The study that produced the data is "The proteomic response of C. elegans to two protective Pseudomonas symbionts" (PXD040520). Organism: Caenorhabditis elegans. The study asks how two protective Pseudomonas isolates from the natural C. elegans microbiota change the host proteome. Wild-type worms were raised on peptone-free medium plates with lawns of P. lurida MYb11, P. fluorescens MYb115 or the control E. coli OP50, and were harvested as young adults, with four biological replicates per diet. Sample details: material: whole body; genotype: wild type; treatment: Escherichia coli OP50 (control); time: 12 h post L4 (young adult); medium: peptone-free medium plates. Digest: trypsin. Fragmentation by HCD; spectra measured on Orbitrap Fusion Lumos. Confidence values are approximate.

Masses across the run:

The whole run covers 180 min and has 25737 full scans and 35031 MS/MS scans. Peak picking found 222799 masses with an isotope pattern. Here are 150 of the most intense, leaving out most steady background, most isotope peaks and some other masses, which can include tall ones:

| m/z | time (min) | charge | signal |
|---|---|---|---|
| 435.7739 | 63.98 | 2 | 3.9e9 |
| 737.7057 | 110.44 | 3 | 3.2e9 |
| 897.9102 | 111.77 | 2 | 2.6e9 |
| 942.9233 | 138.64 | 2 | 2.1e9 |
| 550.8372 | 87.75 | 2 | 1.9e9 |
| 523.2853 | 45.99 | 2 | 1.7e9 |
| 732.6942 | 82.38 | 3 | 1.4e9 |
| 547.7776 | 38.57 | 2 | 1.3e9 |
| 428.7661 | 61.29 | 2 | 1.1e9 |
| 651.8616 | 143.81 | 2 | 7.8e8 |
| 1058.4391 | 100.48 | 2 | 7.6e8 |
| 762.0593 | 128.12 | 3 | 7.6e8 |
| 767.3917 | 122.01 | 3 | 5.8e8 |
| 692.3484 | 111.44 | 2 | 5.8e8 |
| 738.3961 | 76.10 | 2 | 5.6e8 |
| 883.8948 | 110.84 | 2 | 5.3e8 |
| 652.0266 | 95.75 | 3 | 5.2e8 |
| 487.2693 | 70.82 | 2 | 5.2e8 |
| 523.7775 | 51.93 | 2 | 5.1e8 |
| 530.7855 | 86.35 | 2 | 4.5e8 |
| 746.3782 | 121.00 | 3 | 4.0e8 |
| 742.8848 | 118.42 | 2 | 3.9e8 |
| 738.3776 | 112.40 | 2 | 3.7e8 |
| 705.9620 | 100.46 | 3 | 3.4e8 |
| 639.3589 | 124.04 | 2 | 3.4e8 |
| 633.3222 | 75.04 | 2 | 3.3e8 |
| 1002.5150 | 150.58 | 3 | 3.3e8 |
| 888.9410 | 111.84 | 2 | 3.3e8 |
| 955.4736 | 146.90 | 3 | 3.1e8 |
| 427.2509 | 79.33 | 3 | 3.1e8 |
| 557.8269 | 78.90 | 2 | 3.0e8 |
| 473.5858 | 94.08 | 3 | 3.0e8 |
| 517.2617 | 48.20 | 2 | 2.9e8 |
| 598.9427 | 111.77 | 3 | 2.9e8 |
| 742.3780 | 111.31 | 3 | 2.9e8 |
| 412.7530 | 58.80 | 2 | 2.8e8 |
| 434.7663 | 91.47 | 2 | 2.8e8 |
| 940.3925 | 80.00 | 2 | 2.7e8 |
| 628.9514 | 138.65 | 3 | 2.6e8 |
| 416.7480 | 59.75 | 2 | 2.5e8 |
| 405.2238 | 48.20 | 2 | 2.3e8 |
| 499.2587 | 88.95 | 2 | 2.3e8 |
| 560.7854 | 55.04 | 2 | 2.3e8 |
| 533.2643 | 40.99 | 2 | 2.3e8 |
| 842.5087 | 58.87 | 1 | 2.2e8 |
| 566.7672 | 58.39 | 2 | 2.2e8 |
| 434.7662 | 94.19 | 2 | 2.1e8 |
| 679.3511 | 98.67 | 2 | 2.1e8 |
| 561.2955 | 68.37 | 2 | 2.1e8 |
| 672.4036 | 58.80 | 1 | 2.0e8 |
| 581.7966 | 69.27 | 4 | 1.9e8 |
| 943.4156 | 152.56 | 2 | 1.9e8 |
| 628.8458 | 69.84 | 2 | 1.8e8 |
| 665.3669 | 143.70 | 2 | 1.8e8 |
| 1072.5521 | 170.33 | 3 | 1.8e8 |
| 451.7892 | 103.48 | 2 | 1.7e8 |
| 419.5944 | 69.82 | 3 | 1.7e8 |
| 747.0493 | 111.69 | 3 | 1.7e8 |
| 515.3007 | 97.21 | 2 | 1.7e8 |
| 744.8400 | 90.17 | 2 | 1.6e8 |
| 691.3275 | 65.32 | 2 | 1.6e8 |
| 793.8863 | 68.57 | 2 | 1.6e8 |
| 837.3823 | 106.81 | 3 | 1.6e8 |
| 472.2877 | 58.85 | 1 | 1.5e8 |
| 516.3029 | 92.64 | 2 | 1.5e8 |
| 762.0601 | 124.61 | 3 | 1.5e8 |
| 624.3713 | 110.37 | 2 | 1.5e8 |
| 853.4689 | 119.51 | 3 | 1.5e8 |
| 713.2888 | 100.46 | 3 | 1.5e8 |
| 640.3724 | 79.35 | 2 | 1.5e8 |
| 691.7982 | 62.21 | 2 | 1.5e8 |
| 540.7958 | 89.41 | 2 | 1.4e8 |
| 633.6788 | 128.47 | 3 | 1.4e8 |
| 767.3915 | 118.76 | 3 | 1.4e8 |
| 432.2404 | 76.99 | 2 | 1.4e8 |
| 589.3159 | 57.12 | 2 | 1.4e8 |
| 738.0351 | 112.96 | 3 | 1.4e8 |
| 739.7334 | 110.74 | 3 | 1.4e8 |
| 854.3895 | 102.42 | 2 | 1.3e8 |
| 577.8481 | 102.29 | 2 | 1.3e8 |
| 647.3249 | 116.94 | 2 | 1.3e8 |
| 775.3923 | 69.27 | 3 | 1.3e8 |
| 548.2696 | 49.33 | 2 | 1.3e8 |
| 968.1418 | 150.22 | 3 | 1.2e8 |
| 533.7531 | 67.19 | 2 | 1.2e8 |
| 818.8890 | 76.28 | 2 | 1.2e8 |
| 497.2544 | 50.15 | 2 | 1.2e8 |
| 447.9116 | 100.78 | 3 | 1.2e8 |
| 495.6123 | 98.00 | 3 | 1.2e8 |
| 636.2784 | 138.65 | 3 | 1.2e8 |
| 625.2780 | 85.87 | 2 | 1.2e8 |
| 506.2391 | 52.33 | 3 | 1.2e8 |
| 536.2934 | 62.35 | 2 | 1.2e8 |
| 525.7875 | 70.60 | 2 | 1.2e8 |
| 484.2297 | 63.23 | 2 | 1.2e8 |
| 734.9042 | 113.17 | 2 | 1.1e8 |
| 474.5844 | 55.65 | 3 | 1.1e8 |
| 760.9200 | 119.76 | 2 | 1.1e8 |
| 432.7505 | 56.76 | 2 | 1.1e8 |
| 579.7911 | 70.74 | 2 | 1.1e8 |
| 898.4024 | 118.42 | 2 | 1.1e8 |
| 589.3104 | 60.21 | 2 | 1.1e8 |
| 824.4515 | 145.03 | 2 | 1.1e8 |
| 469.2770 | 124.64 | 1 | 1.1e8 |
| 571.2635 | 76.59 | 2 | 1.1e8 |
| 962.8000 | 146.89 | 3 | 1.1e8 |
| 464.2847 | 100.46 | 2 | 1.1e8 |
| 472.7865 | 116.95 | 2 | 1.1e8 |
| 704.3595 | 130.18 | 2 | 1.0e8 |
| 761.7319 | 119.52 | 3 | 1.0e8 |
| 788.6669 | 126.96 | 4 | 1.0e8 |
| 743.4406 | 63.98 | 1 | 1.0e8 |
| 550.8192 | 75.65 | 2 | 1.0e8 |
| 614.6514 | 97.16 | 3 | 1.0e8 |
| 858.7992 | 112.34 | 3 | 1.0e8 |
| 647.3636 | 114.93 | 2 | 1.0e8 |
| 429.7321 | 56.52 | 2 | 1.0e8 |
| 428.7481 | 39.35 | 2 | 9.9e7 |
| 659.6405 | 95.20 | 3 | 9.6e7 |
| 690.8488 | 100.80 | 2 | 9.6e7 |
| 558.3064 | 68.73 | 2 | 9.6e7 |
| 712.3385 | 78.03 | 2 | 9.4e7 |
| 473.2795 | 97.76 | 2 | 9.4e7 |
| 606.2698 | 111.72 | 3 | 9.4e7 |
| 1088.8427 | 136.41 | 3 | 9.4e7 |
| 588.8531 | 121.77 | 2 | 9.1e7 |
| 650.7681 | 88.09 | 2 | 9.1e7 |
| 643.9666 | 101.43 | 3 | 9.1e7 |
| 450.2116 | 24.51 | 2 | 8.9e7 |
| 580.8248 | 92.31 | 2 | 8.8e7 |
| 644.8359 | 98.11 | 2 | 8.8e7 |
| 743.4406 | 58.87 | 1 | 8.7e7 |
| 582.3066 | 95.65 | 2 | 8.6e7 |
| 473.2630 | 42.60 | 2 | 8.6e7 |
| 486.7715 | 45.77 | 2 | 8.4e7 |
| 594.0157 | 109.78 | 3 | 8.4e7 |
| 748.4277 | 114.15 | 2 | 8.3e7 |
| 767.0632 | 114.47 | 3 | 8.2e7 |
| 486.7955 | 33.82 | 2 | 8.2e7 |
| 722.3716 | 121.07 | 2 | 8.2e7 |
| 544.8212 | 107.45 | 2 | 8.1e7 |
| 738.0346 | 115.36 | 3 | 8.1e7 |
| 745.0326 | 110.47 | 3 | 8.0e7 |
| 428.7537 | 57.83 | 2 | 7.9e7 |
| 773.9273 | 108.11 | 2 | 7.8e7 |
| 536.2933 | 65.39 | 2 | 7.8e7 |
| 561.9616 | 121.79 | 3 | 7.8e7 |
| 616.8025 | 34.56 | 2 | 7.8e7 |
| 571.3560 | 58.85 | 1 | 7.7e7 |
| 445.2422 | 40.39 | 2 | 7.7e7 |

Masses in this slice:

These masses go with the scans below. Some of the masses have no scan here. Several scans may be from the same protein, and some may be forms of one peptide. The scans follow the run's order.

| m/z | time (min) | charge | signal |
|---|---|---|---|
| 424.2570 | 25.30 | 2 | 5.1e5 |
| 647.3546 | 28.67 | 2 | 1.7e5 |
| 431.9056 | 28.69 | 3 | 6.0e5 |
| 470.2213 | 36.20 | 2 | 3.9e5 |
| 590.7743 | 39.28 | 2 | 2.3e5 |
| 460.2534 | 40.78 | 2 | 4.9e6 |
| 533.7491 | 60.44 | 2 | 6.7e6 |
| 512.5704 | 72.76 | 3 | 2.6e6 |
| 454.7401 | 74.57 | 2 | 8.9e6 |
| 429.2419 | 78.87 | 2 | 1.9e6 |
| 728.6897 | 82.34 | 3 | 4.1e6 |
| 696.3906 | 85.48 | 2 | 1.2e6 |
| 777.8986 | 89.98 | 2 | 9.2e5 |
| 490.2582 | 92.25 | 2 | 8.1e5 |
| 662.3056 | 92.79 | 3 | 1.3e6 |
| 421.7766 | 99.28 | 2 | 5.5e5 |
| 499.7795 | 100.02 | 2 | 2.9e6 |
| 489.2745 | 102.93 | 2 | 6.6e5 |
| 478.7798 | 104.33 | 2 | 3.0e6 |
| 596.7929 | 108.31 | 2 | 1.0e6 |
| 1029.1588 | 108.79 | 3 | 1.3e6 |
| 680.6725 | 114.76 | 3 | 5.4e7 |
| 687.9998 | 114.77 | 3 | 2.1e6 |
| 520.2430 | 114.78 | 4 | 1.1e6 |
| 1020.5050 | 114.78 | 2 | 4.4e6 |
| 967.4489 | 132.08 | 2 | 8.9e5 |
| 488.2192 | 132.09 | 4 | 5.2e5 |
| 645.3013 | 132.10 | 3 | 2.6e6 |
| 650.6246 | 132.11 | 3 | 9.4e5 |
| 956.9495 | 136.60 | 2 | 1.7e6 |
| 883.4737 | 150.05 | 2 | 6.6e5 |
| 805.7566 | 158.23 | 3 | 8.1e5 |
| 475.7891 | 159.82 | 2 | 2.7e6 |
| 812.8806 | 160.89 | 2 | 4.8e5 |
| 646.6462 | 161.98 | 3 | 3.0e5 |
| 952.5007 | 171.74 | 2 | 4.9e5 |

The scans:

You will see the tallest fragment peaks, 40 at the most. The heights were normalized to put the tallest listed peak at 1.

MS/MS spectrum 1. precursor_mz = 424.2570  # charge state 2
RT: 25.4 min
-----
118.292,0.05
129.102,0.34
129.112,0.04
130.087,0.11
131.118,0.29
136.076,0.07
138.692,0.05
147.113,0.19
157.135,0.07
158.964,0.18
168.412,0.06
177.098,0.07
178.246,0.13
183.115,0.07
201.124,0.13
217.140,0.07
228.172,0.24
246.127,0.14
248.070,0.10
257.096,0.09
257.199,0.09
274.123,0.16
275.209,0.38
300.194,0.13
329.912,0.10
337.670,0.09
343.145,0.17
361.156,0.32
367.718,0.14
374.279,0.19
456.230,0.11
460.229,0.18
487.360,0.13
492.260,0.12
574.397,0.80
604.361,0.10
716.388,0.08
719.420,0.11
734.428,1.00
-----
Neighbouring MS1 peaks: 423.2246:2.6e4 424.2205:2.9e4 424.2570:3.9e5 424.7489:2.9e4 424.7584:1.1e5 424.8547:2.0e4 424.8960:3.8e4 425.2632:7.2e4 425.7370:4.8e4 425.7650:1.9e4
Fragment matches: 147.113 y1 +K, 275.209 y2 +K, 374.279 y3 +V, 487.360 y4 +I, 574.397 y5 +S, 734.428 y6 +C[Carbamidomethyl], 367.718 y6++, 274.123 b2 +LC[Carbamidomethyl], 361.156 b3 +S, 129.102 y1-H2O, 130.087 y1-NH3, 257.199 y2-H2O, 343.145 b3-H2O, 456.230 b4-H2O, 246.127 a2, 183.115 internal-SI-H2O, 201.124 internal-SI, 228.172 internal-VK, 248.070 internal-C[Carbamidomethyl]S, 300.194 internal-SIV
Match: LC[Carbamidomethyl]SIVKK
Est. probability: 0.99
From: Small ribosomal subunit protein eS1 (rps-3A, P48154)

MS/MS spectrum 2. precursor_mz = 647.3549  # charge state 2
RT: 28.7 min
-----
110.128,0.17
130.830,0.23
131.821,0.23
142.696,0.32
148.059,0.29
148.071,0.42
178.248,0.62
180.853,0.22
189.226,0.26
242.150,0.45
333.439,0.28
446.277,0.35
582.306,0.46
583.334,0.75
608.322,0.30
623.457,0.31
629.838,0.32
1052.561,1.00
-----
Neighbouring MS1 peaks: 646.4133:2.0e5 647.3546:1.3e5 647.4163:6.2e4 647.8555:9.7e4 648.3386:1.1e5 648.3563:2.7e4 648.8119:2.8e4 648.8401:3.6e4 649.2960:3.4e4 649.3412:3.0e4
Fragment matches: 446.277 y4, 583.334 y5 +H, 1052.561 y9, 242.150 b2 +LQ, 582.306 y10-NH3++
Match: LQQNNIHTVAR
Est. probability: 0.90
From: AP complex subunit beta (apb-1, Q9N4F3)

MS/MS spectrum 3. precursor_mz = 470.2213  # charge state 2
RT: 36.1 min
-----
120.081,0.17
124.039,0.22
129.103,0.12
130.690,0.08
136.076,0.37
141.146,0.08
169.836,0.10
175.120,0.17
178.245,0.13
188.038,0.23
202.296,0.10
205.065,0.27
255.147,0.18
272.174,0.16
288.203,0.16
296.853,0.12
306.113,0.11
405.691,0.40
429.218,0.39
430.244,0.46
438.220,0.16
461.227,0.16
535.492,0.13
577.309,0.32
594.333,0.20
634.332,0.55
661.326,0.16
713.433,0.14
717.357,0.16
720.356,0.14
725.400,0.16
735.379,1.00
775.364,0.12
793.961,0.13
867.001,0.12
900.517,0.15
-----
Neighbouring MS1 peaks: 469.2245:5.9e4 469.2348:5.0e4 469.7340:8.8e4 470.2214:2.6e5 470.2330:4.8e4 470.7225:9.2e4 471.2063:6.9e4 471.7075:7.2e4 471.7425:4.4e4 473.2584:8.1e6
Fragment matches: 175.120 y1 +R, 272.174 y2 +P, 430.244 y4 +GT, 577.309 y5 +F, 634.332 y6 +G, 735.379 y7 +T, 205.065 b2 +GM[Oxidation], 306.113 b3 +T, 255.147 y2-NH3, 120.081 immonium F
Match: GM[Oxidation]TGFGTPR
Est. probability: 0.99
From: Calponin-like protein clik-2 (clik-2, Q09936)

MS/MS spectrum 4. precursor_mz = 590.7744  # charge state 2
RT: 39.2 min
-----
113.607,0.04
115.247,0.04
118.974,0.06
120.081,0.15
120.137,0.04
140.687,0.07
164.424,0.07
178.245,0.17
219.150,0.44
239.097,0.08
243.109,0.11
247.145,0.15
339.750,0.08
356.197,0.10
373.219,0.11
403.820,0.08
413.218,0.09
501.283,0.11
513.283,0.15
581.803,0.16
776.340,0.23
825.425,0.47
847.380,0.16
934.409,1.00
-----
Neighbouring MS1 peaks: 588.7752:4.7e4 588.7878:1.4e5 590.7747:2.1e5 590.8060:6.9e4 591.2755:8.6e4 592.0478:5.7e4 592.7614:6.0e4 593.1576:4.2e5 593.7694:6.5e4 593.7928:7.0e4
Fragment matches: 373.219 y3 +PTR, 501.283 y4 +Q, 776.340 y6 +C[Carbamidomethyl]D, 847.380 y7 +A, 934.409 y8 +S, 247.145 b2 +FV, 356.197 y3-NH3, 219.150 a2, 120.081 immonium F
Match: FVSAC[Carbamidomethyl]DQPTR
Est. probability: 0.99
From: Exportin-4 (CELE_Y69A2AR.16, Q95XI7)

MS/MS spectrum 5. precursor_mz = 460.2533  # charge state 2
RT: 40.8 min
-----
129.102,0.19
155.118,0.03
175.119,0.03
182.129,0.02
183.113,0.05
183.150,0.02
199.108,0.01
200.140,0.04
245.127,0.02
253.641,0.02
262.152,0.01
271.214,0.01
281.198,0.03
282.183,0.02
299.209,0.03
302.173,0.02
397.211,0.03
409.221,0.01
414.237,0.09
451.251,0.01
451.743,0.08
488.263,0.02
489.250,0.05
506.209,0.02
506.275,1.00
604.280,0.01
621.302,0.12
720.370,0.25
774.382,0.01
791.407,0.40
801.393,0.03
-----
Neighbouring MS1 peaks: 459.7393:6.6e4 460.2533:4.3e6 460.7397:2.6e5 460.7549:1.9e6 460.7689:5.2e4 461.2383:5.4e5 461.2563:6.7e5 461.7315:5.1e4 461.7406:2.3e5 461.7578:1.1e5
Fragment matches: 175.119 y1 +R, 262.152 y2 +S, 409.221 y3 +F, 506.275 y4 +P, 253.641 y4++, 621.302 y5 +D, 720.370 y6 +V, 791.407 y7 +A, 200.140 b2 +KA, 299.209 b3 +V, 414.237 b4 +D, 245.127 y2-NH3, 488.263 y4-H2O, 489.250 y4-NH3, 604.280 y5-NH3, 774.382 y7-NH3, 182.129 b2-H2O, 183.113 b2-NH3, 281.198 b3-H2O, 282.183 b3-NH3, 397.211 b4-NH3, 199.108 b4-NH3++, 271.214 a3, 451.251 p-H2O++, 451.743 p-NH3++
Match: KAVDPFSR
Est. probability: 0.99
From: Small ribosomal subunit protein eS1 (rps-3A, P48154)

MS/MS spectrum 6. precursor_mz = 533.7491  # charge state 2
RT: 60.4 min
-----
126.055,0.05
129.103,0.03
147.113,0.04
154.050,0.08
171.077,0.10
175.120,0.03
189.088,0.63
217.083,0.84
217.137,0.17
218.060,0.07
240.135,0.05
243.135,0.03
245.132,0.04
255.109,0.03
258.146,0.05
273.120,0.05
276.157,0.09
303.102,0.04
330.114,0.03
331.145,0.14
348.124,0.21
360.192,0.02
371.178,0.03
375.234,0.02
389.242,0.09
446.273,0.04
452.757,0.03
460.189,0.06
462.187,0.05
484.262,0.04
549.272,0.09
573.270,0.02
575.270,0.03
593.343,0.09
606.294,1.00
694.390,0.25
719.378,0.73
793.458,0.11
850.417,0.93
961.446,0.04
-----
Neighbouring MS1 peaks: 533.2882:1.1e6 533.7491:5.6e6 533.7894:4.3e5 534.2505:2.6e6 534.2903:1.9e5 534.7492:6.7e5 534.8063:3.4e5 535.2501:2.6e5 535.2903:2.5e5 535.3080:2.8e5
Fragment matches: 147.113 y1 +K, 276.157 y2 +E, 389.242 y3 +I, 549.272 y4 +C[Carbamidomethyl], 606.294 y5 +G, 719.378 y6 +I, 360.192 y6++, 850.417 y7 +M, 217.083 b2 +SE, 348.124 b3 +M, 129.103 y1-H2O, 258.146 y2-H2O, 961.446 y8-H2O, 330.114 b3-H2O, 189.088 a2, 217.137 internal-MI-CO, 218.060 internal-GC[Carbamidomethyl], 243.135 internal-IE, 245.132 internal-MI, 331.145 internal-IGC[Carbamidomethyl], 460.189 internal-GC[Carbamidomethyl]IE, 462.187 internal-MIGC[Carbamidomethyl]
Match: SEMIGC[Carbamidomethyl]IEK
Est. probability: 0.99
From: Small ribosomal subunit protein eS1 (rps-3A, P48154)

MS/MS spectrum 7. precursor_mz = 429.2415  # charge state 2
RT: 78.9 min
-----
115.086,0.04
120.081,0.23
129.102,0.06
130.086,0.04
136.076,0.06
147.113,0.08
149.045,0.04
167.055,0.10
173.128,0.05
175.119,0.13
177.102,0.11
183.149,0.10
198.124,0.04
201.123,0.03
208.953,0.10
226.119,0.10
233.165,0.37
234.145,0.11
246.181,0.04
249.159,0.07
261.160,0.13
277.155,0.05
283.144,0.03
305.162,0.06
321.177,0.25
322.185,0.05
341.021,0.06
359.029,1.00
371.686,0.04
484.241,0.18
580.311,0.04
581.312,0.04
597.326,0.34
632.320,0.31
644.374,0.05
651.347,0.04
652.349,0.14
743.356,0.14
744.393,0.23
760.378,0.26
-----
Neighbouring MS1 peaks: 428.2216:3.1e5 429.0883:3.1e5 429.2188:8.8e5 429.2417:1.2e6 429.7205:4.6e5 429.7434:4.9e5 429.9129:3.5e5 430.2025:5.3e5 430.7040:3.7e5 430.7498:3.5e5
Fragment matches: 147.113 y1 +K, 234.145 y2 +S, 321.177 y3 +S, 484.241 y4 +Y, 597.326 y5 +L, 744.393 y6 +F, 261.160 b2 +LF, 129.102 y1-H2O, 130.086 y1-NH3, 233.165 a2, 120.081 immonium F, 136.076 immonium Y
Match: LFLYSSK
Est. probability: 0.99
From: Uncharacterized protein C05D11.1 (C05D11.1, P48053)

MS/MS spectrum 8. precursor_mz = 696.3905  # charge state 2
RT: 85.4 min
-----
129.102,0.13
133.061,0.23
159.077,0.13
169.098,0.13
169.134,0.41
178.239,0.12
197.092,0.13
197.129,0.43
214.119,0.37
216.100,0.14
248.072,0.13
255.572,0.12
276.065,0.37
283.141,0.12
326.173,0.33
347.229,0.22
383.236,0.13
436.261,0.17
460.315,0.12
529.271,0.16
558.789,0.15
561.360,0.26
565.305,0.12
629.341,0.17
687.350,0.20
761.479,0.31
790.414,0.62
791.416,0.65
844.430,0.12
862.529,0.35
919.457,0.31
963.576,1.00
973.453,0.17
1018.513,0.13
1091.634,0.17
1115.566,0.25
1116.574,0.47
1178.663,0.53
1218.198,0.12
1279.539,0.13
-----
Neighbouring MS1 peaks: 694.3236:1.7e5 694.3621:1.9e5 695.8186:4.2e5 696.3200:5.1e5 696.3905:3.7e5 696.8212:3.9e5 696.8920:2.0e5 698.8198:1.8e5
Fragment matches: 347.229 y3 +SLK, 460.315 y4 +L, 561.360 y5 +T, 761.479 y7 +SI, 862.529 y8 +T, 963.576 y9 +T, 1091.634 y10 +Q, 1178.663 y11 +S, 214.119 b2 +VN, 129.102 y1-H2O, 197.092 b2-NH3, 283.141 b3-H2O, 1115.566 b11-NH3
Match: VNSQTTSITLSLK
Est. probability: 0.99
From: AP complex subunit beta (apb-1, Q9N4F3)

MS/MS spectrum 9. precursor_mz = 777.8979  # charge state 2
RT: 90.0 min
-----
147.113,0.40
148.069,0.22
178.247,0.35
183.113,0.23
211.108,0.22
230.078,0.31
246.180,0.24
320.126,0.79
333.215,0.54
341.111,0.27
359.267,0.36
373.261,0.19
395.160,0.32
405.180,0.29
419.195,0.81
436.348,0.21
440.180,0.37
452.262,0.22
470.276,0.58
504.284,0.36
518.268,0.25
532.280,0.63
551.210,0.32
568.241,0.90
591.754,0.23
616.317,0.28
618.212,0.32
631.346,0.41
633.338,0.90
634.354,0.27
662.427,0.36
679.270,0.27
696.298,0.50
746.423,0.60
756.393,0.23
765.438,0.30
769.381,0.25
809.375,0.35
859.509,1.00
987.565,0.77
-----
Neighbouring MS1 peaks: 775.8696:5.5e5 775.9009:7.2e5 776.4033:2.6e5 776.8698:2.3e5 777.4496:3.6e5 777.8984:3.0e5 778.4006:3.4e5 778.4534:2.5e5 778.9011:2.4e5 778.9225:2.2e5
Fragment matches: 147.113 y1 +K, 246.180 y2 +V, 333.215 y3 +S, 470.276 y4 +H, 633.338 y5 +Y, 746.423 y6 +L, 859.509 y7 +L, 987.565 y8 +Q, 211.108 b2 +[Gln->pyro-Glu]-QV, 440.180 b4 +DN, 568.241 b5 +Q, 696.298 b6 +Q, 809.375 b7 +L, 452.262 y4-H2O, 616.317 y5-NH3, 551.210 b5-NH3, 679.270 b6-NH3, 183.113 a2, 769.381 p-NH3++, 230.078 internal-DN
Match: [Gln->pyro-Glu]-QVDNQQLLYHSVK
Est. probability: 0.99
From: AP complex subunit beta (apb-1, Q9N4F3)

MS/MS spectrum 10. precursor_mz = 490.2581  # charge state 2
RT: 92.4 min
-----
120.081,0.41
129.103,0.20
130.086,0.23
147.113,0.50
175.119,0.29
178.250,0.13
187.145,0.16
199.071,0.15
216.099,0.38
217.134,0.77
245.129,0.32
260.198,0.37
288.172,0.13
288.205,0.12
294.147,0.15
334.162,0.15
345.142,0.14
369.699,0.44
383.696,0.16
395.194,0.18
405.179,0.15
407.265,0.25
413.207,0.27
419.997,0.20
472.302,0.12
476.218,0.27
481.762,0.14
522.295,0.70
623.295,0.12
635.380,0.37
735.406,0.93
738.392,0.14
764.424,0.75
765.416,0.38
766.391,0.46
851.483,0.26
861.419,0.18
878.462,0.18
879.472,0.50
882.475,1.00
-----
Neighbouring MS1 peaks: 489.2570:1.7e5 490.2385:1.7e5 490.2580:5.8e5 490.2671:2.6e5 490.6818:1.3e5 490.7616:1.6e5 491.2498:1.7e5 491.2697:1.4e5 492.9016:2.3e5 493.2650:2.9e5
Fragment matches: 147.113 y1 +K, 260.198 y2 +L, 407.265 y3 +F, 522.295 y4 +D, 635.380 y5 +I, 764.424 y6 +E, 878.462 y7 +N, 216.099 b2 +TN, 345.142 b3 +E, 129.103 y1-H2O, 130.086 y1-NH3, 199.071 b2-NH3, 120.081 immonium F
Match: TNEIDFLK
Est. probability: 0.99
From: Uncharacterized protein C05D11.1 (C05D11.1, P48053)

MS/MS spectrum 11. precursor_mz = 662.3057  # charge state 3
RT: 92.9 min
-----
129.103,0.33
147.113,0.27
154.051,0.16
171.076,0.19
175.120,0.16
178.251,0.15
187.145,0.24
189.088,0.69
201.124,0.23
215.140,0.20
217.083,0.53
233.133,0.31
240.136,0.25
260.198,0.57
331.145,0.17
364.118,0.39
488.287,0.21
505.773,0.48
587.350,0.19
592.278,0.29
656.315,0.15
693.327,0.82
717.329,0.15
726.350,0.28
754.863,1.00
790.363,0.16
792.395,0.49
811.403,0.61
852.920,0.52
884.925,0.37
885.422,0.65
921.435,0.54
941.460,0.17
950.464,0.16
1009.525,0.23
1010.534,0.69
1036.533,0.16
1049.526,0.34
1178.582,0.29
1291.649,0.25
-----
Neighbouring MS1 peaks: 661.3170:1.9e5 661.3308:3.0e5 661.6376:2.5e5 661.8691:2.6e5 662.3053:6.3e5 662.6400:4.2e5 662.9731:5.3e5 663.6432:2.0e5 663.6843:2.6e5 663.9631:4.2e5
Fragment matches: 147.113 y1 +K, 260.198 y2 +L, 592.278 y5 +GC[Carbamidomethyl]D, 693.327 y6 +T, 792.395 y7 +V, 921.435 y8 +E, 1049.526 y9 +K, 1178.582 y10 +E, 726.350 y12++ +C[Carbamidomethyl]I, 754.863 y13++ +G, 811.403 y14++ +I, 884.925 y15++ +M[Oxidation], 217.083 b2 +SE, 364.118 b3 +M[Oxidation], 129.103 y1-H2O, 852.920 y15-CH4SO++, 189.088 a2, 201.124 internal-VT, 331.145 internal-IGC[Carbamidomethyl], 885.422 y15++ isotope
Match: SEM[Oxidation]IGC[Carbamidomethyl]IEKEVTGC[Carbamidomethyl]DLK
Est. probability: 0.99
From: Small ribosomal subunit protein eS1 (rps-3A, P48154)

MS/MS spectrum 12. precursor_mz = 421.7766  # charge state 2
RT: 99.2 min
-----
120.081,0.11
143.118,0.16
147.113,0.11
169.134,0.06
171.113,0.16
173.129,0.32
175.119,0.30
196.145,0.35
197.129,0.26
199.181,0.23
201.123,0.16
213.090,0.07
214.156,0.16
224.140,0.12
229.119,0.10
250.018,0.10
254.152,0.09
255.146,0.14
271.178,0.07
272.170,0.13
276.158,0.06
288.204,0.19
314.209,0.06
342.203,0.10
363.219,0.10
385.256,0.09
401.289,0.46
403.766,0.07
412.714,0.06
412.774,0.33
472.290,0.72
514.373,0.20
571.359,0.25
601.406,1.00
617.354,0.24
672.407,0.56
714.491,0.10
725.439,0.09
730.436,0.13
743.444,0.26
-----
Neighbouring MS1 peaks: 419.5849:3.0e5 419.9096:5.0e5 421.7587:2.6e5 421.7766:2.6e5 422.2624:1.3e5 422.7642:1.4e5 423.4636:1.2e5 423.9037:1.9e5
Fragment matches: 175.119 y1 +R, 288.204 y2 +L, 401.289 y3 +L, 514.373 y4 +L, 271.178 y2-NH3, 412.774 p-H2O++
Match: SQLLLLR
Est. probability: 0.55
Alternatives: something unlisted (confidence 0.45)

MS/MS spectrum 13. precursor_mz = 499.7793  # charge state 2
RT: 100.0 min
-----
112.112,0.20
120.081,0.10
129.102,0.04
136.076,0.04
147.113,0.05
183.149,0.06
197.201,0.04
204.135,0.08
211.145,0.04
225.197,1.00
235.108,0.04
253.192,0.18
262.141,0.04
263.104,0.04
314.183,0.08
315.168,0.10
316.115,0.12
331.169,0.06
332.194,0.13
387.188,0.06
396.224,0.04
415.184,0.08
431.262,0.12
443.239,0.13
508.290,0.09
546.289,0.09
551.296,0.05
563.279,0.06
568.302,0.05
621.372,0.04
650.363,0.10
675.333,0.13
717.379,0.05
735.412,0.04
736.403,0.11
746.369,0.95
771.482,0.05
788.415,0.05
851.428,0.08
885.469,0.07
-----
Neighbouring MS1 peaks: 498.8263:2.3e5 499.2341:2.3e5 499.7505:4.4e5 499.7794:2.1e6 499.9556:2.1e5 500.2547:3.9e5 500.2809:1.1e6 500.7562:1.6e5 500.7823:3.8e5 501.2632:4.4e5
Fragment matches: nothing assigned
Match: unknown

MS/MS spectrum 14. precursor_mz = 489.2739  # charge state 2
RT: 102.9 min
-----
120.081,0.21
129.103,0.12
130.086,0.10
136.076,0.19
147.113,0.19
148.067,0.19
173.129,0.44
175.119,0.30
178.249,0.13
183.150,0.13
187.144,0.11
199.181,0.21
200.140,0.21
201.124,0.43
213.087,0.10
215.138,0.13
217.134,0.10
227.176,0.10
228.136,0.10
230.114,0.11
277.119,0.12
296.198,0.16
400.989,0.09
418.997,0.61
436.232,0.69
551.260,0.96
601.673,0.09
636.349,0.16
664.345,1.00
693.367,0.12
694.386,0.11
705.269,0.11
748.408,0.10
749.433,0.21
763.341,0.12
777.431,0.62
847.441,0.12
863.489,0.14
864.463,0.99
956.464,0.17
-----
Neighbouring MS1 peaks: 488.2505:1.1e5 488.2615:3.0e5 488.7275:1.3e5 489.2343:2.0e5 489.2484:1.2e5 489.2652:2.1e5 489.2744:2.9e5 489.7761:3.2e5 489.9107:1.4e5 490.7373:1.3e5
Fragment matches: 175.119 y1 +R, 436.232 y3 +NF, 551.260 y4 +N[Deamidated], 664.345 y5 +L, 777.431 y6 +I, 864.463 y7 +S, 201.124 b2 +IS, 847.441 y7-NH3, 296.198 b3-H2O, 173.129 a2, 199.181 internal-IL-CO, 227.176 internal-IL, 120.081 immonium F
Match: ISILN[Deamidated]NFR
Est. probability: 0.98
From: Uncharacterized protein C05D11.1 (C05D11.1, P48053)

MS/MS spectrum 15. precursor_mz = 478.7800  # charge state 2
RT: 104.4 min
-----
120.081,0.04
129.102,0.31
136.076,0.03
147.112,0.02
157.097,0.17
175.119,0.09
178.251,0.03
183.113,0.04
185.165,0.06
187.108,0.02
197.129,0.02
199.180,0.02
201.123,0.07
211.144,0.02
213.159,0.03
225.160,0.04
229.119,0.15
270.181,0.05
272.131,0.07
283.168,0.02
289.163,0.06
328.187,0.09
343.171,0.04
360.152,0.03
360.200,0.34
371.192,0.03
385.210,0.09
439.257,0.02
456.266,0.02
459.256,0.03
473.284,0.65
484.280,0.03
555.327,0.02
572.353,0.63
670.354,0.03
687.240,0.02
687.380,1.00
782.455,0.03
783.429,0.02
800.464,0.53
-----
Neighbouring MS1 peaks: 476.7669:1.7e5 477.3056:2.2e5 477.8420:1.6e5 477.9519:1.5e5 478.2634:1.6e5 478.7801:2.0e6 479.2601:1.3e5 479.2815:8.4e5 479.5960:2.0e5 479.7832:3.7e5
Fragment matches: 175.119 y1 +R, 289.163 y2 +N, 360.200 y3 +A, 473.284 y4 +I, 572.353 y5 +V, 687.380 y6 +D, 800.464 y7 +L, 157.097 b2 +GV, 270.181 b3 +L, 385.210 b4 +D, 484.280 b5 +V, 343.171 y3-NH3, 555.327 y5-NH3, 670.354 y6-NH3, 129.102 a2, 185.165 internal-VL-CO, 201.123 internal-LD-CO, 213.159 internal-VL, 229.119 internal-LD, 328.187 internal-VLD
Match: GVLDVIANR
Est. probability: 0.99
From: Uncharacterized protein C05D11.1 (C05D11.1, P48053)

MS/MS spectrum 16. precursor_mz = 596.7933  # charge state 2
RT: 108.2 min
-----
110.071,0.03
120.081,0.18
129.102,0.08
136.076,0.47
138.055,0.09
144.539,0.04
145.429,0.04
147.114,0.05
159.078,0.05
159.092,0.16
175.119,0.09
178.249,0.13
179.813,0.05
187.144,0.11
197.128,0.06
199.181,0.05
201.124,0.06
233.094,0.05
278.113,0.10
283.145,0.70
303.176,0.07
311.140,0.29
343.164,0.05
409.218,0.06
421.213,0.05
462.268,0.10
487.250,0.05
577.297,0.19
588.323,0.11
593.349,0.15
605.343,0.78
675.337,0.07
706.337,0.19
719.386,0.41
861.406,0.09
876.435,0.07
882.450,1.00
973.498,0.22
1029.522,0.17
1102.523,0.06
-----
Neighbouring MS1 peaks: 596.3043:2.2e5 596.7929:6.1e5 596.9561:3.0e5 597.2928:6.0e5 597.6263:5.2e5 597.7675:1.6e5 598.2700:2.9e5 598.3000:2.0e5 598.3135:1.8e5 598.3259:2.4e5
Fragment matches: 175.119 y1 +R, 409.218 y3 +FS, 605.343 y5 +PV, 303.176 y5++, 719.386 y6 +N, 882.450 y7 +Y, 1029.522 y8 +F, 311.140 b2 +YF, 283.145 a2, 197.128 internal-PV, 278.113 internal-YN, 120.081 immonium F, 136.076 immonium Y
Match: YFYNPVFSR
Est. probability: 0.99
From: Putative serine protease F56F10.1 (F56F10.1, P90893)
Looks chimeric with: ADWWKEPGLEDSVTR (3+, m/z 596.96): 462.268 y4, 577.297 y5, 706.337 y6, 973.498 y9

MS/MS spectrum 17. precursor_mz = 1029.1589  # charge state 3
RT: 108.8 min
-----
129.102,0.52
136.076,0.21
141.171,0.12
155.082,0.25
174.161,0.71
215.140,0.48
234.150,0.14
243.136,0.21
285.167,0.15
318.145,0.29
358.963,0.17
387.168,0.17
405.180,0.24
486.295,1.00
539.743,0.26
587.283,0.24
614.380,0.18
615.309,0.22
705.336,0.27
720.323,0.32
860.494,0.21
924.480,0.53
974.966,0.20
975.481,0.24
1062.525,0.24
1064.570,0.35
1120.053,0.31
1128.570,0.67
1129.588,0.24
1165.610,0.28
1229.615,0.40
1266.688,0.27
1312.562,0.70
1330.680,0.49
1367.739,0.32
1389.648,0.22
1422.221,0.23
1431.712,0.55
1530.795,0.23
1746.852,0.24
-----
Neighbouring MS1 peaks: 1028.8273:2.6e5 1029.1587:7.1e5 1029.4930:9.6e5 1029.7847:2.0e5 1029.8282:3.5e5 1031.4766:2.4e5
Fragment matches: nothing assigned
Match: not identified
Several fragments fit a peptide of similar m/z: IEPGYSSIDSSTTTDVTTTGFYM[Oxidation]KPLEK (3+, m/z 1028.83): 243.136 b2, 486.295 y4, 924.480 y7, 1128.570 y9, 1330.680 y11, 1431.712 y12, 1530.795 y13, 1746.852 y15

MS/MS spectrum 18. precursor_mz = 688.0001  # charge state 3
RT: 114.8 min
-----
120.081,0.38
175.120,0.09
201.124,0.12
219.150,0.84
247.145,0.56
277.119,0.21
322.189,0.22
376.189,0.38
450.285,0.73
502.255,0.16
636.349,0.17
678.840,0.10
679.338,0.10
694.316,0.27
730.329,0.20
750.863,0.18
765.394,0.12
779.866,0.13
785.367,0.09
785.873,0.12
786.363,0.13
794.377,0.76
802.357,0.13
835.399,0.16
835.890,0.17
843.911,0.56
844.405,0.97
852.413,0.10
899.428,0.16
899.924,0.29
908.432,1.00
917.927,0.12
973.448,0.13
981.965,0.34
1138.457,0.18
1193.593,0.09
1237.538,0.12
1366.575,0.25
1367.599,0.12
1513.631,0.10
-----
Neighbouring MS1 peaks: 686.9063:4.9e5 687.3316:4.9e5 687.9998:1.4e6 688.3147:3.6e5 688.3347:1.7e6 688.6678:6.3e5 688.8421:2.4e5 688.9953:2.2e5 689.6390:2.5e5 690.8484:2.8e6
Fragment matches: 450.285 y3 +FRK, 636.349 y5 +AD, 765.394 y6 +E, 1193.593 y10, 694.316 y12++ +GD[Cation:Na], 750.863 y13++ +L, 794.377 y14++ +S, 843.911 y15++ +V, 908.432 y16++ +E, 981.965 y17++ +F, 247.145 b2 +VF, 376.189 b3 +E, 835.399 y7-NH3, 785.367 y14-H2O++, 899.428 y16-H2O++, 899.924 y16-NH3++, 973.448 y17-NH3++, 219.150 a2, 201.124 internal-SL, 277.119 internal-FE, 120.081 immonium F, 785.873 y14-H2O++ isotope, 844.405 y15++ isotope
Match: VFEVSLGDLNNSEADFRK and a sodium ion in place of a proton (+21.982 Da), position not fixed by the fragments
Est. probability: 0.90
From: Small ribosomal subunit protein eS1 (rps-3A, P48154)

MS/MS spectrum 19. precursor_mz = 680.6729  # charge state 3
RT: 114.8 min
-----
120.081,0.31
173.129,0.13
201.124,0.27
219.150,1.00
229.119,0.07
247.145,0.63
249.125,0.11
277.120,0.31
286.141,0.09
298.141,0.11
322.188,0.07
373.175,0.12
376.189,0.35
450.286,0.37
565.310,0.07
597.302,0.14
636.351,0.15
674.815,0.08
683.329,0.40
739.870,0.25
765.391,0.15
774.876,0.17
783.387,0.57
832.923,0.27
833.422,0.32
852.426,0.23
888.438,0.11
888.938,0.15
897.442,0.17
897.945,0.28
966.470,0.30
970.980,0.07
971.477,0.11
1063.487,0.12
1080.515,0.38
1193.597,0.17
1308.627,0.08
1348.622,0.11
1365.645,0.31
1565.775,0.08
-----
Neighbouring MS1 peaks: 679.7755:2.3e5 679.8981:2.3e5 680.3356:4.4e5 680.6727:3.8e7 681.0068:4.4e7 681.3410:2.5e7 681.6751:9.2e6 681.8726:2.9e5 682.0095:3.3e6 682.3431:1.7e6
Against scan 18, this peptide measures about 21.98 Da lighter. Recurring here: that scan's b2, b3, y3, y5, y6 and y10. Shifted by that mass, divided by the ion's charge: scan 18's y12++ to 683.329, y13++ to 739.870, y14++ to 783.387, y15++ to 832.923, y16++ to 897.442.
Fragment matches: 450.286 y3 +FRK, 565.310 y4 +D, 636.351 y5 +A, 765.391 y6 +E, 852.426 y7 +S, 966.470 y8 +N, 1080.515 y9 +N, 1193.597 y10 +L, 597.302 y10++, 1308.627 y11 +D, 1365.645 y12 +G, 683.329 y12++, 739.870 y13++ +L, 1565.775 y14 +S, 783.387 y14++, 832.923 y15++ +V, 897.442 y16++ +E, 970.980 y17++ +F, 247.145 b2 +VF, 376.189 b3 +E, 1063.487 y9-NH3, 1348.622 y12-NH3, 674.815 y12-NH3++, 774.876 y14-NH3++, 888.438 y16-H2O++, 888.938 y16-NH3++, 219.150 a2, 173.129 internal-SL-CO, 201.124 internal-SL, 229.119 internal-EV, 249.125 internal-FE-CO, 277.120 internal-FE, 286.141 internal-LGD, 373.175 internal-SLGD, 120.081 immonium F, 833.422 y15++ isotope, 897.945 y16++ isotope, 971.477 y17++ isotope
Match: VFEVSLGDLNNSEADFRK
Est. probability: 0.99
From: Small ribosomal subunit protein eS1 (rps-3A, P48154)

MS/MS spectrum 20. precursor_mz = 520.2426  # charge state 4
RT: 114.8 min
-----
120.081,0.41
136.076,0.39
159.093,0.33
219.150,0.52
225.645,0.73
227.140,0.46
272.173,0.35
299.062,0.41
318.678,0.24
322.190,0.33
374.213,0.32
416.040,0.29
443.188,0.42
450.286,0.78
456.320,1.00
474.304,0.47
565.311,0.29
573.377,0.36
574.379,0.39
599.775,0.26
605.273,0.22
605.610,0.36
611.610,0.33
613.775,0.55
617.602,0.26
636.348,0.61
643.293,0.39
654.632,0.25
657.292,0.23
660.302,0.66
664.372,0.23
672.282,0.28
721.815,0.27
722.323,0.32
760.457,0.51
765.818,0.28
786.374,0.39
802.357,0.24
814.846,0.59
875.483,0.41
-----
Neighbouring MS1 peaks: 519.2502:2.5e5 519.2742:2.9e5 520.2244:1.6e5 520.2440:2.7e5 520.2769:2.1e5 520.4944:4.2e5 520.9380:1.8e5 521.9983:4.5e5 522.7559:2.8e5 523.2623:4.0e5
Fragment matches: 450.286 y3 +FRK, 225.645 y3++, 565.311 y4 +D, 636.348 y5 +A, 318.678 y5++, 802.357 y14++, 660.302 y17+++ +FEV, 219.150 a2, 120.081 immonium F
Match: VFEVSLGDLNNSEADFRK with a calcium ion in place of two protons (+37.947 Da); the site is not settled
Est. probability: 0.40
Alternatives: something unlisted (confidence 0.60)
From: Small ribosomal subunit protein eS1 (rps-3A, P48154), if the peptide is right

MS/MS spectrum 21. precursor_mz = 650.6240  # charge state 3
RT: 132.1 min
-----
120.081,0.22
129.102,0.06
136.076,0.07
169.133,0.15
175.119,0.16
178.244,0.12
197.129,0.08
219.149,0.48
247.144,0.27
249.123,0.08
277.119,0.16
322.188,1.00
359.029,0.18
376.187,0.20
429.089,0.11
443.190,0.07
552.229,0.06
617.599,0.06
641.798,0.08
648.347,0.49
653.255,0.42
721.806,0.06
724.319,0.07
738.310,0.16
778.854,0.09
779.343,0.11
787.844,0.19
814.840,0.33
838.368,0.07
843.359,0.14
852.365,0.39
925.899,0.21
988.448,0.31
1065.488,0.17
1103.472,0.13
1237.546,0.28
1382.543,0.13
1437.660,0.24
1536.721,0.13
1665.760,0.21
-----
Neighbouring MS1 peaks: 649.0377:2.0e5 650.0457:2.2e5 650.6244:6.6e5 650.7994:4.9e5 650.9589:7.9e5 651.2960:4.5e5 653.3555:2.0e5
Relative to scan 19, this peptide measures about 90.15 Da lighter. Recurring here: scan 19's b2. Moved by the same mass, divided by the ion's charge: that scan's y16++ to 852.365 (y15++ here), y17++ to 925.899 (y16++ here).
Fragment matches: 175.119 y1 +R, 322.188 y2 +F, 724.319 y6, 838.368 y7 +N, 1065.488 y9 +LN, 1237.546 y11 +GD, 1437.660 y13 +SL, 1536.721 y14 +V, 852.365 y15++ +E[Cation:Ca], 925.899 y16++ +F, 617.599 y16+++, 247.144 b2 +VF, 843.359 y15-H2O++, 219.149 a2, 120.081 immonium F
Match: VFEVSLGDLNNSEADFR plus a calcium ion in place of two protons (+37.947 Da), site not determined
Est. probability: 0.90
From: Small ribosomal subunit protein eS1 (rps-3A, P48154)

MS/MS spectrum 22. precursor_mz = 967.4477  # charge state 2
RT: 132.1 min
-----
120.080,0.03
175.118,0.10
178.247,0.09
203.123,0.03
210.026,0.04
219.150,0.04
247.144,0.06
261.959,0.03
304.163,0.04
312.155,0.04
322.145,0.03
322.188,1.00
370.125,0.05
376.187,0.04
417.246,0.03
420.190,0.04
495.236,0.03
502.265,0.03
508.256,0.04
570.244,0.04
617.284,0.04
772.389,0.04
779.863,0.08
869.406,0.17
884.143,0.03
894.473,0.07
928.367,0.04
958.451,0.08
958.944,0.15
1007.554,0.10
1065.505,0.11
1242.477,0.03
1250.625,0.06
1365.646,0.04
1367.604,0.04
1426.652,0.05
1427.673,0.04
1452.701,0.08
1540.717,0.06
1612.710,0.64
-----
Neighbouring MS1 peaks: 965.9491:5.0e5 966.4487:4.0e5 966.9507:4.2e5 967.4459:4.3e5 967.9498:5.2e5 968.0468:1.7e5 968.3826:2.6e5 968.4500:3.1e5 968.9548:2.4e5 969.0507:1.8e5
Fragment matches: 175.118 y1 +R, 322.188 y2 +F, 508.256 y4 +AD, 1065.505 y9, 779.863 y14++, 247.144 b2 +VF, 376.187 b3 +E, 869.406 b8, 1426.652 b13, 1612.710 b15 +AD, 420.190 y3-NH3, 1540.717 y14-H2O, 219.150 a2, 958.451 p-H2O++, 958.944 p-NH3++, 120.080 immonium F
Match: VFEVSLGDLNNSEADFR plus a sodium ion in place of a proton (+21.982 Da), site not determined
Est. probability: 0.40
Alternatives: something unlisted (confidence 0.60)
From: Small ribosomal subunit protein eS1 (rps-3A, P48154), if the peptide is right

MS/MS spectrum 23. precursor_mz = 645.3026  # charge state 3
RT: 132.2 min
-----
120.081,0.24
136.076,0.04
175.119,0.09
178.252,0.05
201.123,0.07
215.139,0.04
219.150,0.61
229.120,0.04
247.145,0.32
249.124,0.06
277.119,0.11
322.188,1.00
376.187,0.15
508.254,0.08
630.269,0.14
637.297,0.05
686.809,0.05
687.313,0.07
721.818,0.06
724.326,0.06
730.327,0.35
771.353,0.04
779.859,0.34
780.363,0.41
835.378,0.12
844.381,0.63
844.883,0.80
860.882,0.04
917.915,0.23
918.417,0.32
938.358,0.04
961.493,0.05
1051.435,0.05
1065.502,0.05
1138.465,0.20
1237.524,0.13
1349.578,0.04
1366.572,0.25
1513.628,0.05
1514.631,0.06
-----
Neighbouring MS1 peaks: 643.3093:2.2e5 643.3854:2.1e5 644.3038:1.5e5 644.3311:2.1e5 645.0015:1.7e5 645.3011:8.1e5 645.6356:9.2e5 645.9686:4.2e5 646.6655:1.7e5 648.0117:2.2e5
Relative to scan 18, the neutral mass is about 128.09 Da lighter. Shared peaks include that scan's b2 and b3. Moved by the same mass, divided by the ion's charge: scan 18's y3 to 322.188 (y2 here), y5 to 508.254 (y4 here), y6 to 637.297 (y5 here), y10 to 1065.502 (y9 here), y12++ to 630.269 (y11++ here).
Fragment matches: 175.119 y1 +R, 322.188 y2 +F, 508.254 y4 +AD, 637.297 y5 +E, 724.326 y6 +S, 1065.502 y9 +LNN, 630.269 y11++ +GD[Cation:Na], 686.809 y12++ +L, 730.327 y13++ +S, 779.859 y14++ +V, 844.381 y15++ +E, 917.915 y16++ +F, 247.145 b2 +VF, 376.187 b3 +E, 721.818 y13-NH3++, 771.353 y14-NH3++, 835.378 y15-H2O++, 219.150 a2, 201.123 internal-SL, 229.120 internal-EV, 249.124 internal-FE-CO, 277.119 internal-FE, 120.081 immonium F, 687.313 y12++ isotope, 780.363 y14++ isotope, 844.883 y15++ isotope, 918.417 y16++ isotope
Match: VFEVSLGDLNNSEADFR and a sodium ion in place of a proton (+21.982 Da), position not fixed by the fragments
Est. probability: 0.90
From: Small ribosomal subunit protein eS1 (rps-3A, P48154)

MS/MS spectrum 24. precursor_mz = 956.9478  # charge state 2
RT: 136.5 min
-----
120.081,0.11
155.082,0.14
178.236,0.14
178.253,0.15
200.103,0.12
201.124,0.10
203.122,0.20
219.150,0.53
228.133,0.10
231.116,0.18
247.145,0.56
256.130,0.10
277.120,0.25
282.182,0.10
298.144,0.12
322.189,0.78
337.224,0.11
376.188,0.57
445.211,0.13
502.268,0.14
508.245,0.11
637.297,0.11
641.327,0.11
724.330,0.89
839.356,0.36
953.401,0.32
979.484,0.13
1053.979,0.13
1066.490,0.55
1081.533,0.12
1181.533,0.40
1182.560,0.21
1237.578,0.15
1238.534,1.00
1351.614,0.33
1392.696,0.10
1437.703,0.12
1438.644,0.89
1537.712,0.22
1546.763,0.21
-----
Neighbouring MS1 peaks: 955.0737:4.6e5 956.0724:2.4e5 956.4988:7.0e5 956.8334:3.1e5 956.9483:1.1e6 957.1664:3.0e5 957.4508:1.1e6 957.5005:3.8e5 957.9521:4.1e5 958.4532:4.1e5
Compared with scan 23, this peptide measures about 21.00 Da lighter. Recurring here: that scan's b2, b3, y2, y5 and y6.
Fragment matches: 322.189 y2 +FR, 637.297 y5 +EAD, 724.330 y6 +S, 839.356 y7 +N[Deamidated], 953.401 y8 +N, 1066.490 y9 +L, 1238.534 y11 +GD, 1351.614 y12 +L, 1438.644 y13 +S, 1537.712 y14 +V, 247.145 b2 +VF, 376.188 b3 +E, 219.150 a2, 201.124 internal-SL, 228.133 internal-LN, 277.120 internal-FE, 120.081 immonium F
Match: VFEVSLGDLNN[Deamidated]SEADFR
Est. probability: 0.99
From: Small ribosomal subunit protein eS1 (rps-3A, P48154)

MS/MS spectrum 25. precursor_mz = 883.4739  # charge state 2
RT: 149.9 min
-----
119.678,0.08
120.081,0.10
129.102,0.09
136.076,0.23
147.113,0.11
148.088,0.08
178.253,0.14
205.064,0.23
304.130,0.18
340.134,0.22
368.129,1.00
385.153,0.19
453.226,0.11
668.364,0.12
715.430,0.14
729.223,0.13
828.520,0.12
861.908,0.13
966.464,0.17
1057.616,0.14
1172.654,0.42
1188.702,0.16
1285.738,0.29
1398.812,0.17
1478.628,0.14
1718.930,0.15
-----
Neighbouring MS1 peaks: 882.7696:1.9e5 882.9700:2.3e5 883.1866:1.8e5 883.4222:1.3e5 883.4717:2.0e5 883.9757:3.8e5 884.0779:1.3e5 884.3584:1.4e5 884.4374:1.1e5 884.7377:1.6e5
Fragment matches: 147.113 y1 +K, 715.430 y6, 828.520 y7 +I, 1057.616 y9 +QT, 1172.654 y10 +D, 1285.738 y11 +I, 1398.812 y12 +L, 205.064 b2 +M[Oxidation]G, 368.129 b3 +Y, 129.102 y1-H2O, 304.130 b3-CH4SO, 340.134 a3, 136.076 immonium Y
Match: M[Oxidation]GYLIDQTILNELVK
Est. probability: 0.99
From: Uncharacterized protein C05D11.1 (C05D11.1, P48053)

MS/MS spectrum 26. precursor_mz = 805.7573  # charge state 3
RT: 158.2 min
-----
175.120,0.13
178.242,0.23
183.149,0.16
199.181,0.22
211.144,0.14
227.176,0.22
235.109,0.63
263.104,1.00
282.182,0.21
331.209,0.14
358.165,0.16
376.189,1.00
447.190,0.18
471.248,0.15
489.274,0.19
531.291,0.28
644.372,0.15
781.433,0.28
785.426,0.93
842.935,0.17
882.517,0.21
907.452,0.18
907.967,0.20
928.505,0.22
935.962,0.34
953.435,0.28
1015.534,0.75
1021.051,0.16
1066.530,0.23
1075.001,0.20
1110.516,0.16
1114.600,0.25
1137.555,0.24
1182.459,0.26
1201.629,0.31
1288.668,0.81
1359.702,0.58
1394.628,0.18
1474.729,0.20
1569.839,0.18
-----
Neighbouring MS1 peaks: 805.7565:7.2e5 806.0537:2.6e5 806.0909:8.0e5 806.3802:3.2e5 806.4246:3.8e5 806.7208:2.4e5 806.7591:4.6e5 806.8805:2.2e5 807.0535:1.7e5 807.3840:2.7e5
Fragment matches: 175.120 y1 +R, 331.209 y3 +GV, 531.291 y5 +AE, 644.372 y6 +I, 781.433 y7 +H, 928.505 y8 +F, 1015.534 y9 +S, 1114.600 y10 +V, 1201.629 y11 +S, 1288.668 y12 +S, 1359.702 y13 +A, 1569.839 y15 +PL, 785.426 y15++, 842.935 y16++ +D, 907.452 y17++ +E, 263.104 b2 +DF, 376.189 b3 +I, 489.274 b4 +L, 235.109 a2, 183.149 internal-PL-CO, 199.181 internal-IL-CO, 211.144 internal-PL, 227.176 internal-IL, 282.182 internal-PLA, 471.248 internal-LLED
Match: DFILLEDPLASSVSFHIAEGVR
Est. probability: 0.99
From: Uncharacterized protein C05D11.1 (C05D11.1, P48053)

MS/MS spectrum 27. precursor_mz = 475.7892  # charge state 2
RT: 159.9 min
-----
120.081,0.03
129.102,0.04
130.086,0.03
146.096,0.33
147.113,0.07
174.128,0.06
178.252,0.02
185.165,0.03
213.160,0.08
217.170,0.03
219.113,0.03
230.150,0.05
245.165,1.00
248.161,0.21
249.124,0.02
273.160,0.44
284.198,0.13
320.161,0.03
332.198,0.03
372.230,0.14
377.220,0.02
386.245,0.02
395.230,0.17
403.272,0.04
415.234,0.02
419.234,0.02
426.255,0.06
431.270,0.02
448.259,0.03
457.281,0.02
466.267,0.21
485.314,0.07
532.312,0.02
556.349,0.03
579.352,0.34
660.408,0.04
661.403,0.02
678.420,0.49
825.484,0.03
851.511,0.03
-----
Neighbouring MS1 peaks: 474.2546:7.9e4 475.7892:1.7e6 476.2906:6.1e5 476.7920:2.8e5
Fragment matches: 147.113 y1 +K, 248.161 y2 +T, 395.230 y3 +F, 466.267 y4 +A, 579.352 y5 +I, 678.420 y6 +V, 825.484 y7 +F, 273.160 b2 +[Delta:H(2)C(2)]-VF, 372.230 b3 +V, 485.314 b4 +I, 556.349 b5 +A, 129.102 y1-H2O, 130.086 y1-NH3, 230.150 y2-H2O, 377.220 y3-H2O, 448.259 y4-H2O, 660.408 y6-H2O, 245.165 a2, 185.165 internal-VI-CO, 213.160 internal-VI, 219.113 internal-AF, 249.124 internal-FT, 284.198 internal-VIA, 320.161 internal-AFT, 332.198 internal-IAF, 120.081 immonium F
Match: [Delta:H(2)C(2)]-VFVIAFTK
Est. probability: 0.65
Alternatives: something unlisted (confidence 0.35)
From: Small ribosomal subunit protein eS1 (rps-3A, P48154), if the peptide is right

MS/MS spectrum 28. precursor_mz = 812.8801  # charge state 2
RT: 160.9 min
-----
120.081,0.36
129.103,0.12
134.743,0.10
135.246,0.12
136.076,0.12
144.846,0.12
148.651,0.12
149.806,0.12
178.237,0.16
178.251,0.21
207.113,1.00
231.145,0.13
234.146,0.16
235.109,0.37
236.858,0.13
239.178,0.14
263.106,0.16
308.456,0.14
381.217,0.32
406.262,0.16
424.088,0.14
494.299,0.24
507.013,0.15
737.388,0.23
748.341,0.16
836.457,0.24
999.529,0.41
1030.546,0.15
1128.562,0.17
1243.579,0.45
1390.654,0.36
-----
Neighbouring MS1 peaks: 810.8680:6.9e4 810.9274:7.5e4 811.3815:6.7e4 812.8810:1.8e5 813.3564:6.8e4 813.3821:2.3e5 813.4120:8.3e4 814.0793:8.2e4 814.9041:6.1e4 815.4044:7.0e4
Fragment matches: 234.146 y2 +SK, 381.217 y3 +F, 494.299 y4 +L, 737.388 y6 +NE, 836.457 y7 +V, 999.529 y8 +Y, 1128.562 y9 +E, 1243.579 y10 +D, 1390.654 y11 +F, 235.109 b2 +SF, 129.103 y1-H2O, 207.113 a2, 263.106 internal-FD, 120.081 immonium F, 136.076 immonium Y
Match: SFFDEYVNELFSK
Est. probability: 0.99
From: Exportin-4 (CELE_Y69A2AR.16, Q95XI7)

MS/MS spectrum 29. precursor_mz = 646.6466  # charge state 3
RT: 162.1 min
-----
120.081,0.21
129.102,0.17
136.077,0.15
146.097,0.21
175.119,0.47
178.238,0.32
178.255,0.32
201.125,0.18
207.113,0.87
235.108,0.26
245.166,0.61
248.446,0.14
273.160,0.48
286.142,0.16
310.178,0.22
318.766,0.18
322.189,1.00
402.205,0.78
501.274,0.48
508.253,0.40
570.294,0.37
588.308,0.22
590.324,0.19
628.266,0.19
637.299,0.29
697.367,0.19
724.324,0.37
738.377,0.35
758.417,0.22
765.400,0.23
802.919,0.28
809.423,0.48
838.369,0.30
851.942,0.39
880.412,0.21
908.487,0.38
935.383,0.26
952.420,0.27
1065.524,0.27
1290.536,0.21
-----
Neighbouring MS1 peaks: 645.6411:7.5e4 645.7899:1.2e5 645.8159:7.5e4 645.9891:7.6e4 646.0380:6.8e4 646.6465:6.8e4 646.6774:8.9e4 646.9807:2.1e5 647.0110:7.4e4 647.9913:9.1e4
Against scan 23, the neutral mass is about 4.03 Da heavier. Recurring here: scan 23's y1, y2, y4, y5 and y6.
Fragment matches: 175.119 y1 +R, 322.189 y2 +F, 508.253 y4 +AD, 637.299 y5 +E, 724.324 y6 +S, 838.369 y7 +N, 952.420 y8 +N, 273.160 b2 +[Delta:H(2)C(2)]-VF, 402.205 b3 +E, 501.274 b4 +V, 588.308 b5 +S, 758.417 b7 +LG, 935.383 y8-NH3, 570.294 b5-H2O, 245.166 a2, 201.125 internal-SL, 286.142 internal-LGD, 120.081 immonium F
Match: [Delta:H(2)C(2)]-VFEVSLGDLNNSEADFR
Est. probability: 0.90
From: Small ribosomal subunit protein eS1 (rps-3A, P48154)

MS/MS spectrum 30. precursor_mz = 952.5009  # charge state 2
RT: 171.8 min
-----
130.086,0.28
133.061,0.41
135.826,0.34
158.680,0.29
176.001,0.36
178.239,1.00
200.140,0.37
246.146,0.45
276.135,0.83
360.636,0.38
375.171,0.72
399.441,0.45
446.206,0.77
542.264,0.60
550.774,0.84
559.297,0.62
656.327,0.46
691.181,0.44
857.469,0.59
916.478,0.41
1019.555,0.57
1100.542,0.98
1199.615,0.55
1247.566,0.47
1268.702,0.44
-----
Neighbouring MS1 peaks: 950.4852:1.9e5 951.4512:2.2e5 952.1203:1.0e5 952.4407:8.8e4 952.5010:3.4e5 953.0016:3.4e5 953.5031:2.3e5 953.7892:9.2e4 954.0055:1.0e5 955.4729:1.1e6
Fragment matches: 133.061 y1 +N, 246.146 y2 +L, 375.171 b3 +NLM[Oxidation], 446.206 b4 +A, 559.297 b5 +I, 857.469 b8 +ANI, 1100.542 b10 +NE, 1199.615 b11 +V, 916.478 y8-NH3, 542.264 b5-NH3, 200.140 a2, 276.135 internal-FQ
Match: NLM[Oxidation]AIANINEVFQALLN
Est. probability: 0.99
From: AP complex subunit beta (apb-1, Q9N4F3)

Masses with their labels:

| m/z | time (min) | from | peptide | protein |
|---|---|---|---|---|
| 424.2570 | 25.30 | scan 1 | LC[Carbamidomethyl]SIVKK | rps-3A |
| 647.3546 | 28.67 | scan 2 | LQQNNIHTVAR | apb-1 |
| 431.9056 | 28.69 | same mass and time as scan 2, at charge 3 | LQQNNIHTVAR | apb-1 |
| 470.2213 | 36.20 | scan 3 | GM[Oxidation]TGFGTPR | clik-2 |
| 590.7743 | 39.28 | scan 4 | FVSAC[Carbamidomethyl]DQPTR | Exportin-4 (Q95XI7) |
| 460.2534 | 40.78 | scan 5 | KAVDPFSR | rps-3A |
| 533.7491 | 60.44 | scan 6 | SEMIGC[Carbamidomethyl]IEK | rps-3A |
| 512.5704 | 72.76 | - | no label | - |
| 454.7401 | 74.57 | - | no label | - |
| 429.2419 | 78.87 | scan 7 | LFLYSSK | C05D11.1 |
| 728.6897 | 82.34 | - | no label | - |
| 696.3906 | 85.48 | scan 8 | VNSQTTSITLSLK | apb-1 |
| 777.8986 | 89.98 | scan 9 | [Gln->pyro-Glu]-QVDNQQLLYHSVK | apb-1 |
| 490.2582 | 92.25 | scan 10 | TNEIDFLK | C05D11.1 |
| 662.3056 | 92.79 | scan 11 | SEM[Oxidation]IGC[Carbamidomethyl]IEKEVTGC[Carbamidomethyl]DLK | rps-3A |
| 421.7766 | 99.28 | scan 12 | SQLLLLR (uncertain) | - |
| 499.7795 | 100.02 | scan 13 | no label | - |
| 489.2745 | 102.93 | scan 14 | ISILN[Deamidated]NFR | C05D11.1 |
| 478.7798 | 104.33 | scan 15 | GVLDVIANR | C05D11.1 |
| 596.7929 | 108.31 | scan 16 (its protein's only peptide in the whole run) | YFYNPVFSR | F56F10.1 (rests on one peptide) |
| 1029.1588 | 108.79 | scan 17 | no label | - |
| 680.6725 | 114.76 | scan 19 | VFEVSLGDLNNSEADFRK | rps-3A |
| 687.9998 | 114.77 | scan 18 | VFEVSLGDLNNSEADFRK with a sodium ion in place of a proton (+21.982 Da); the site is not settled | rps-3A |
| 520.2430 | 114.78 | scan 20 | VFEVSLGDLNNSEADFRK with a calcium ion in place of two protons (+37.947 Da); the site is not settled (only a guess) | rps-3A, if the peptide is right |
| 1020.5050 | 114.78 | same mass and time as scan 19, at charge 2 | VFEVSLGDLNNSEADFRK | rps-3A |
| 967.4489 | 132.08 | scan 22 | VFEVSLGDLNNSEADFR plus a sodium ion in place of a proton (+21.982 Da), site not determined (only a guess) | rps-3A, if the peptide is right |
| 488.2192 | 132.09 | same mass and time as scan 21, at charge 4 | VFEVSLGDLNNSEADFR, carrying a calcium ion in place of two protons (+37.947 Da) at an undetermined site | rps-3A |
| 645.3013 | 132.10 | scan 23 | VFEVSLGDLNNSEADFR with a sodium ion in place of a proton (+21.982 Da) (unlocalised) | rps-3A |
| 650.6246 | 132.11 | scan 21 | VFEVSLGDLNNSEADFR with a calcium ion in place of two protons (+37.947 Da); the site is not settled | rps-3A |
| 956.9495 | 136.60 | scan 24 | VFEVSLGDLNN[Deamidated]SEADFR | rps-3A |
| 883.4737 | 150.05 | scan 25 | M[Oxidation]GYLIDQTILNELVK | C05D11.1 |
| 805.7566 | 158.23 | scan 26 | DFILLEDPLASSVSFHIAEGVR | C05D11.1 |
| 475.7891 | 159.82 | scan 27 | [Delta:H(2)C(2)]-VFVIAFTK (uncertain) | rps-3A, if the peptide is right |
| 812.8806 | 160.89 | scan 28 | SFFDEYVNELFSK | Exportin-4 (Q95XI7) |
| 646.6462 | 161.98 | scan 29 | [Delta:H(2)C(2)]-VFEVSLGDLNNSEADFR | rps-3A |
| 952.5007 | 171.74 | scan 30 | NLM[Oxidation]AIANINEVFQALLN | apb-1 |

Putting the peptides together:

- Scans 1, 5, 6, 11, 18, 19, 21, 23, 24 and 29: 6 peptides of Small ribosomal subunit protein eS1 (rps-3A, P48154). These scans cover residues 18-25, 64-81, 108-114 and 164-180 of its 257 residues. Scans 20, 22 and 27 may belong here too.
- Scans 2, 8, 9 and 30: 4 peptides of AP complex subunit beta (apb-1, Q9N4F3). These scans cover residues 887-897, 899-911, 924-936 and 939-955 of its 955 residues.
- Scans 4 and 28: 2 peptides of Exportin-4 (CELE_Y69A2AR.16, Q95XI7). These scans cover residues 768-777 and 1057-1069 of its 1120 residues.
- Scans 7, 10, 14, 15, 25 and 26: 6 peptides of Uncharacterized protein C05D11.1 (C05D11.1, P48053). These scans cover residues 20-26, 77-85, 312-333, 374-388, 419-426 and 916-923 of its 995 residues.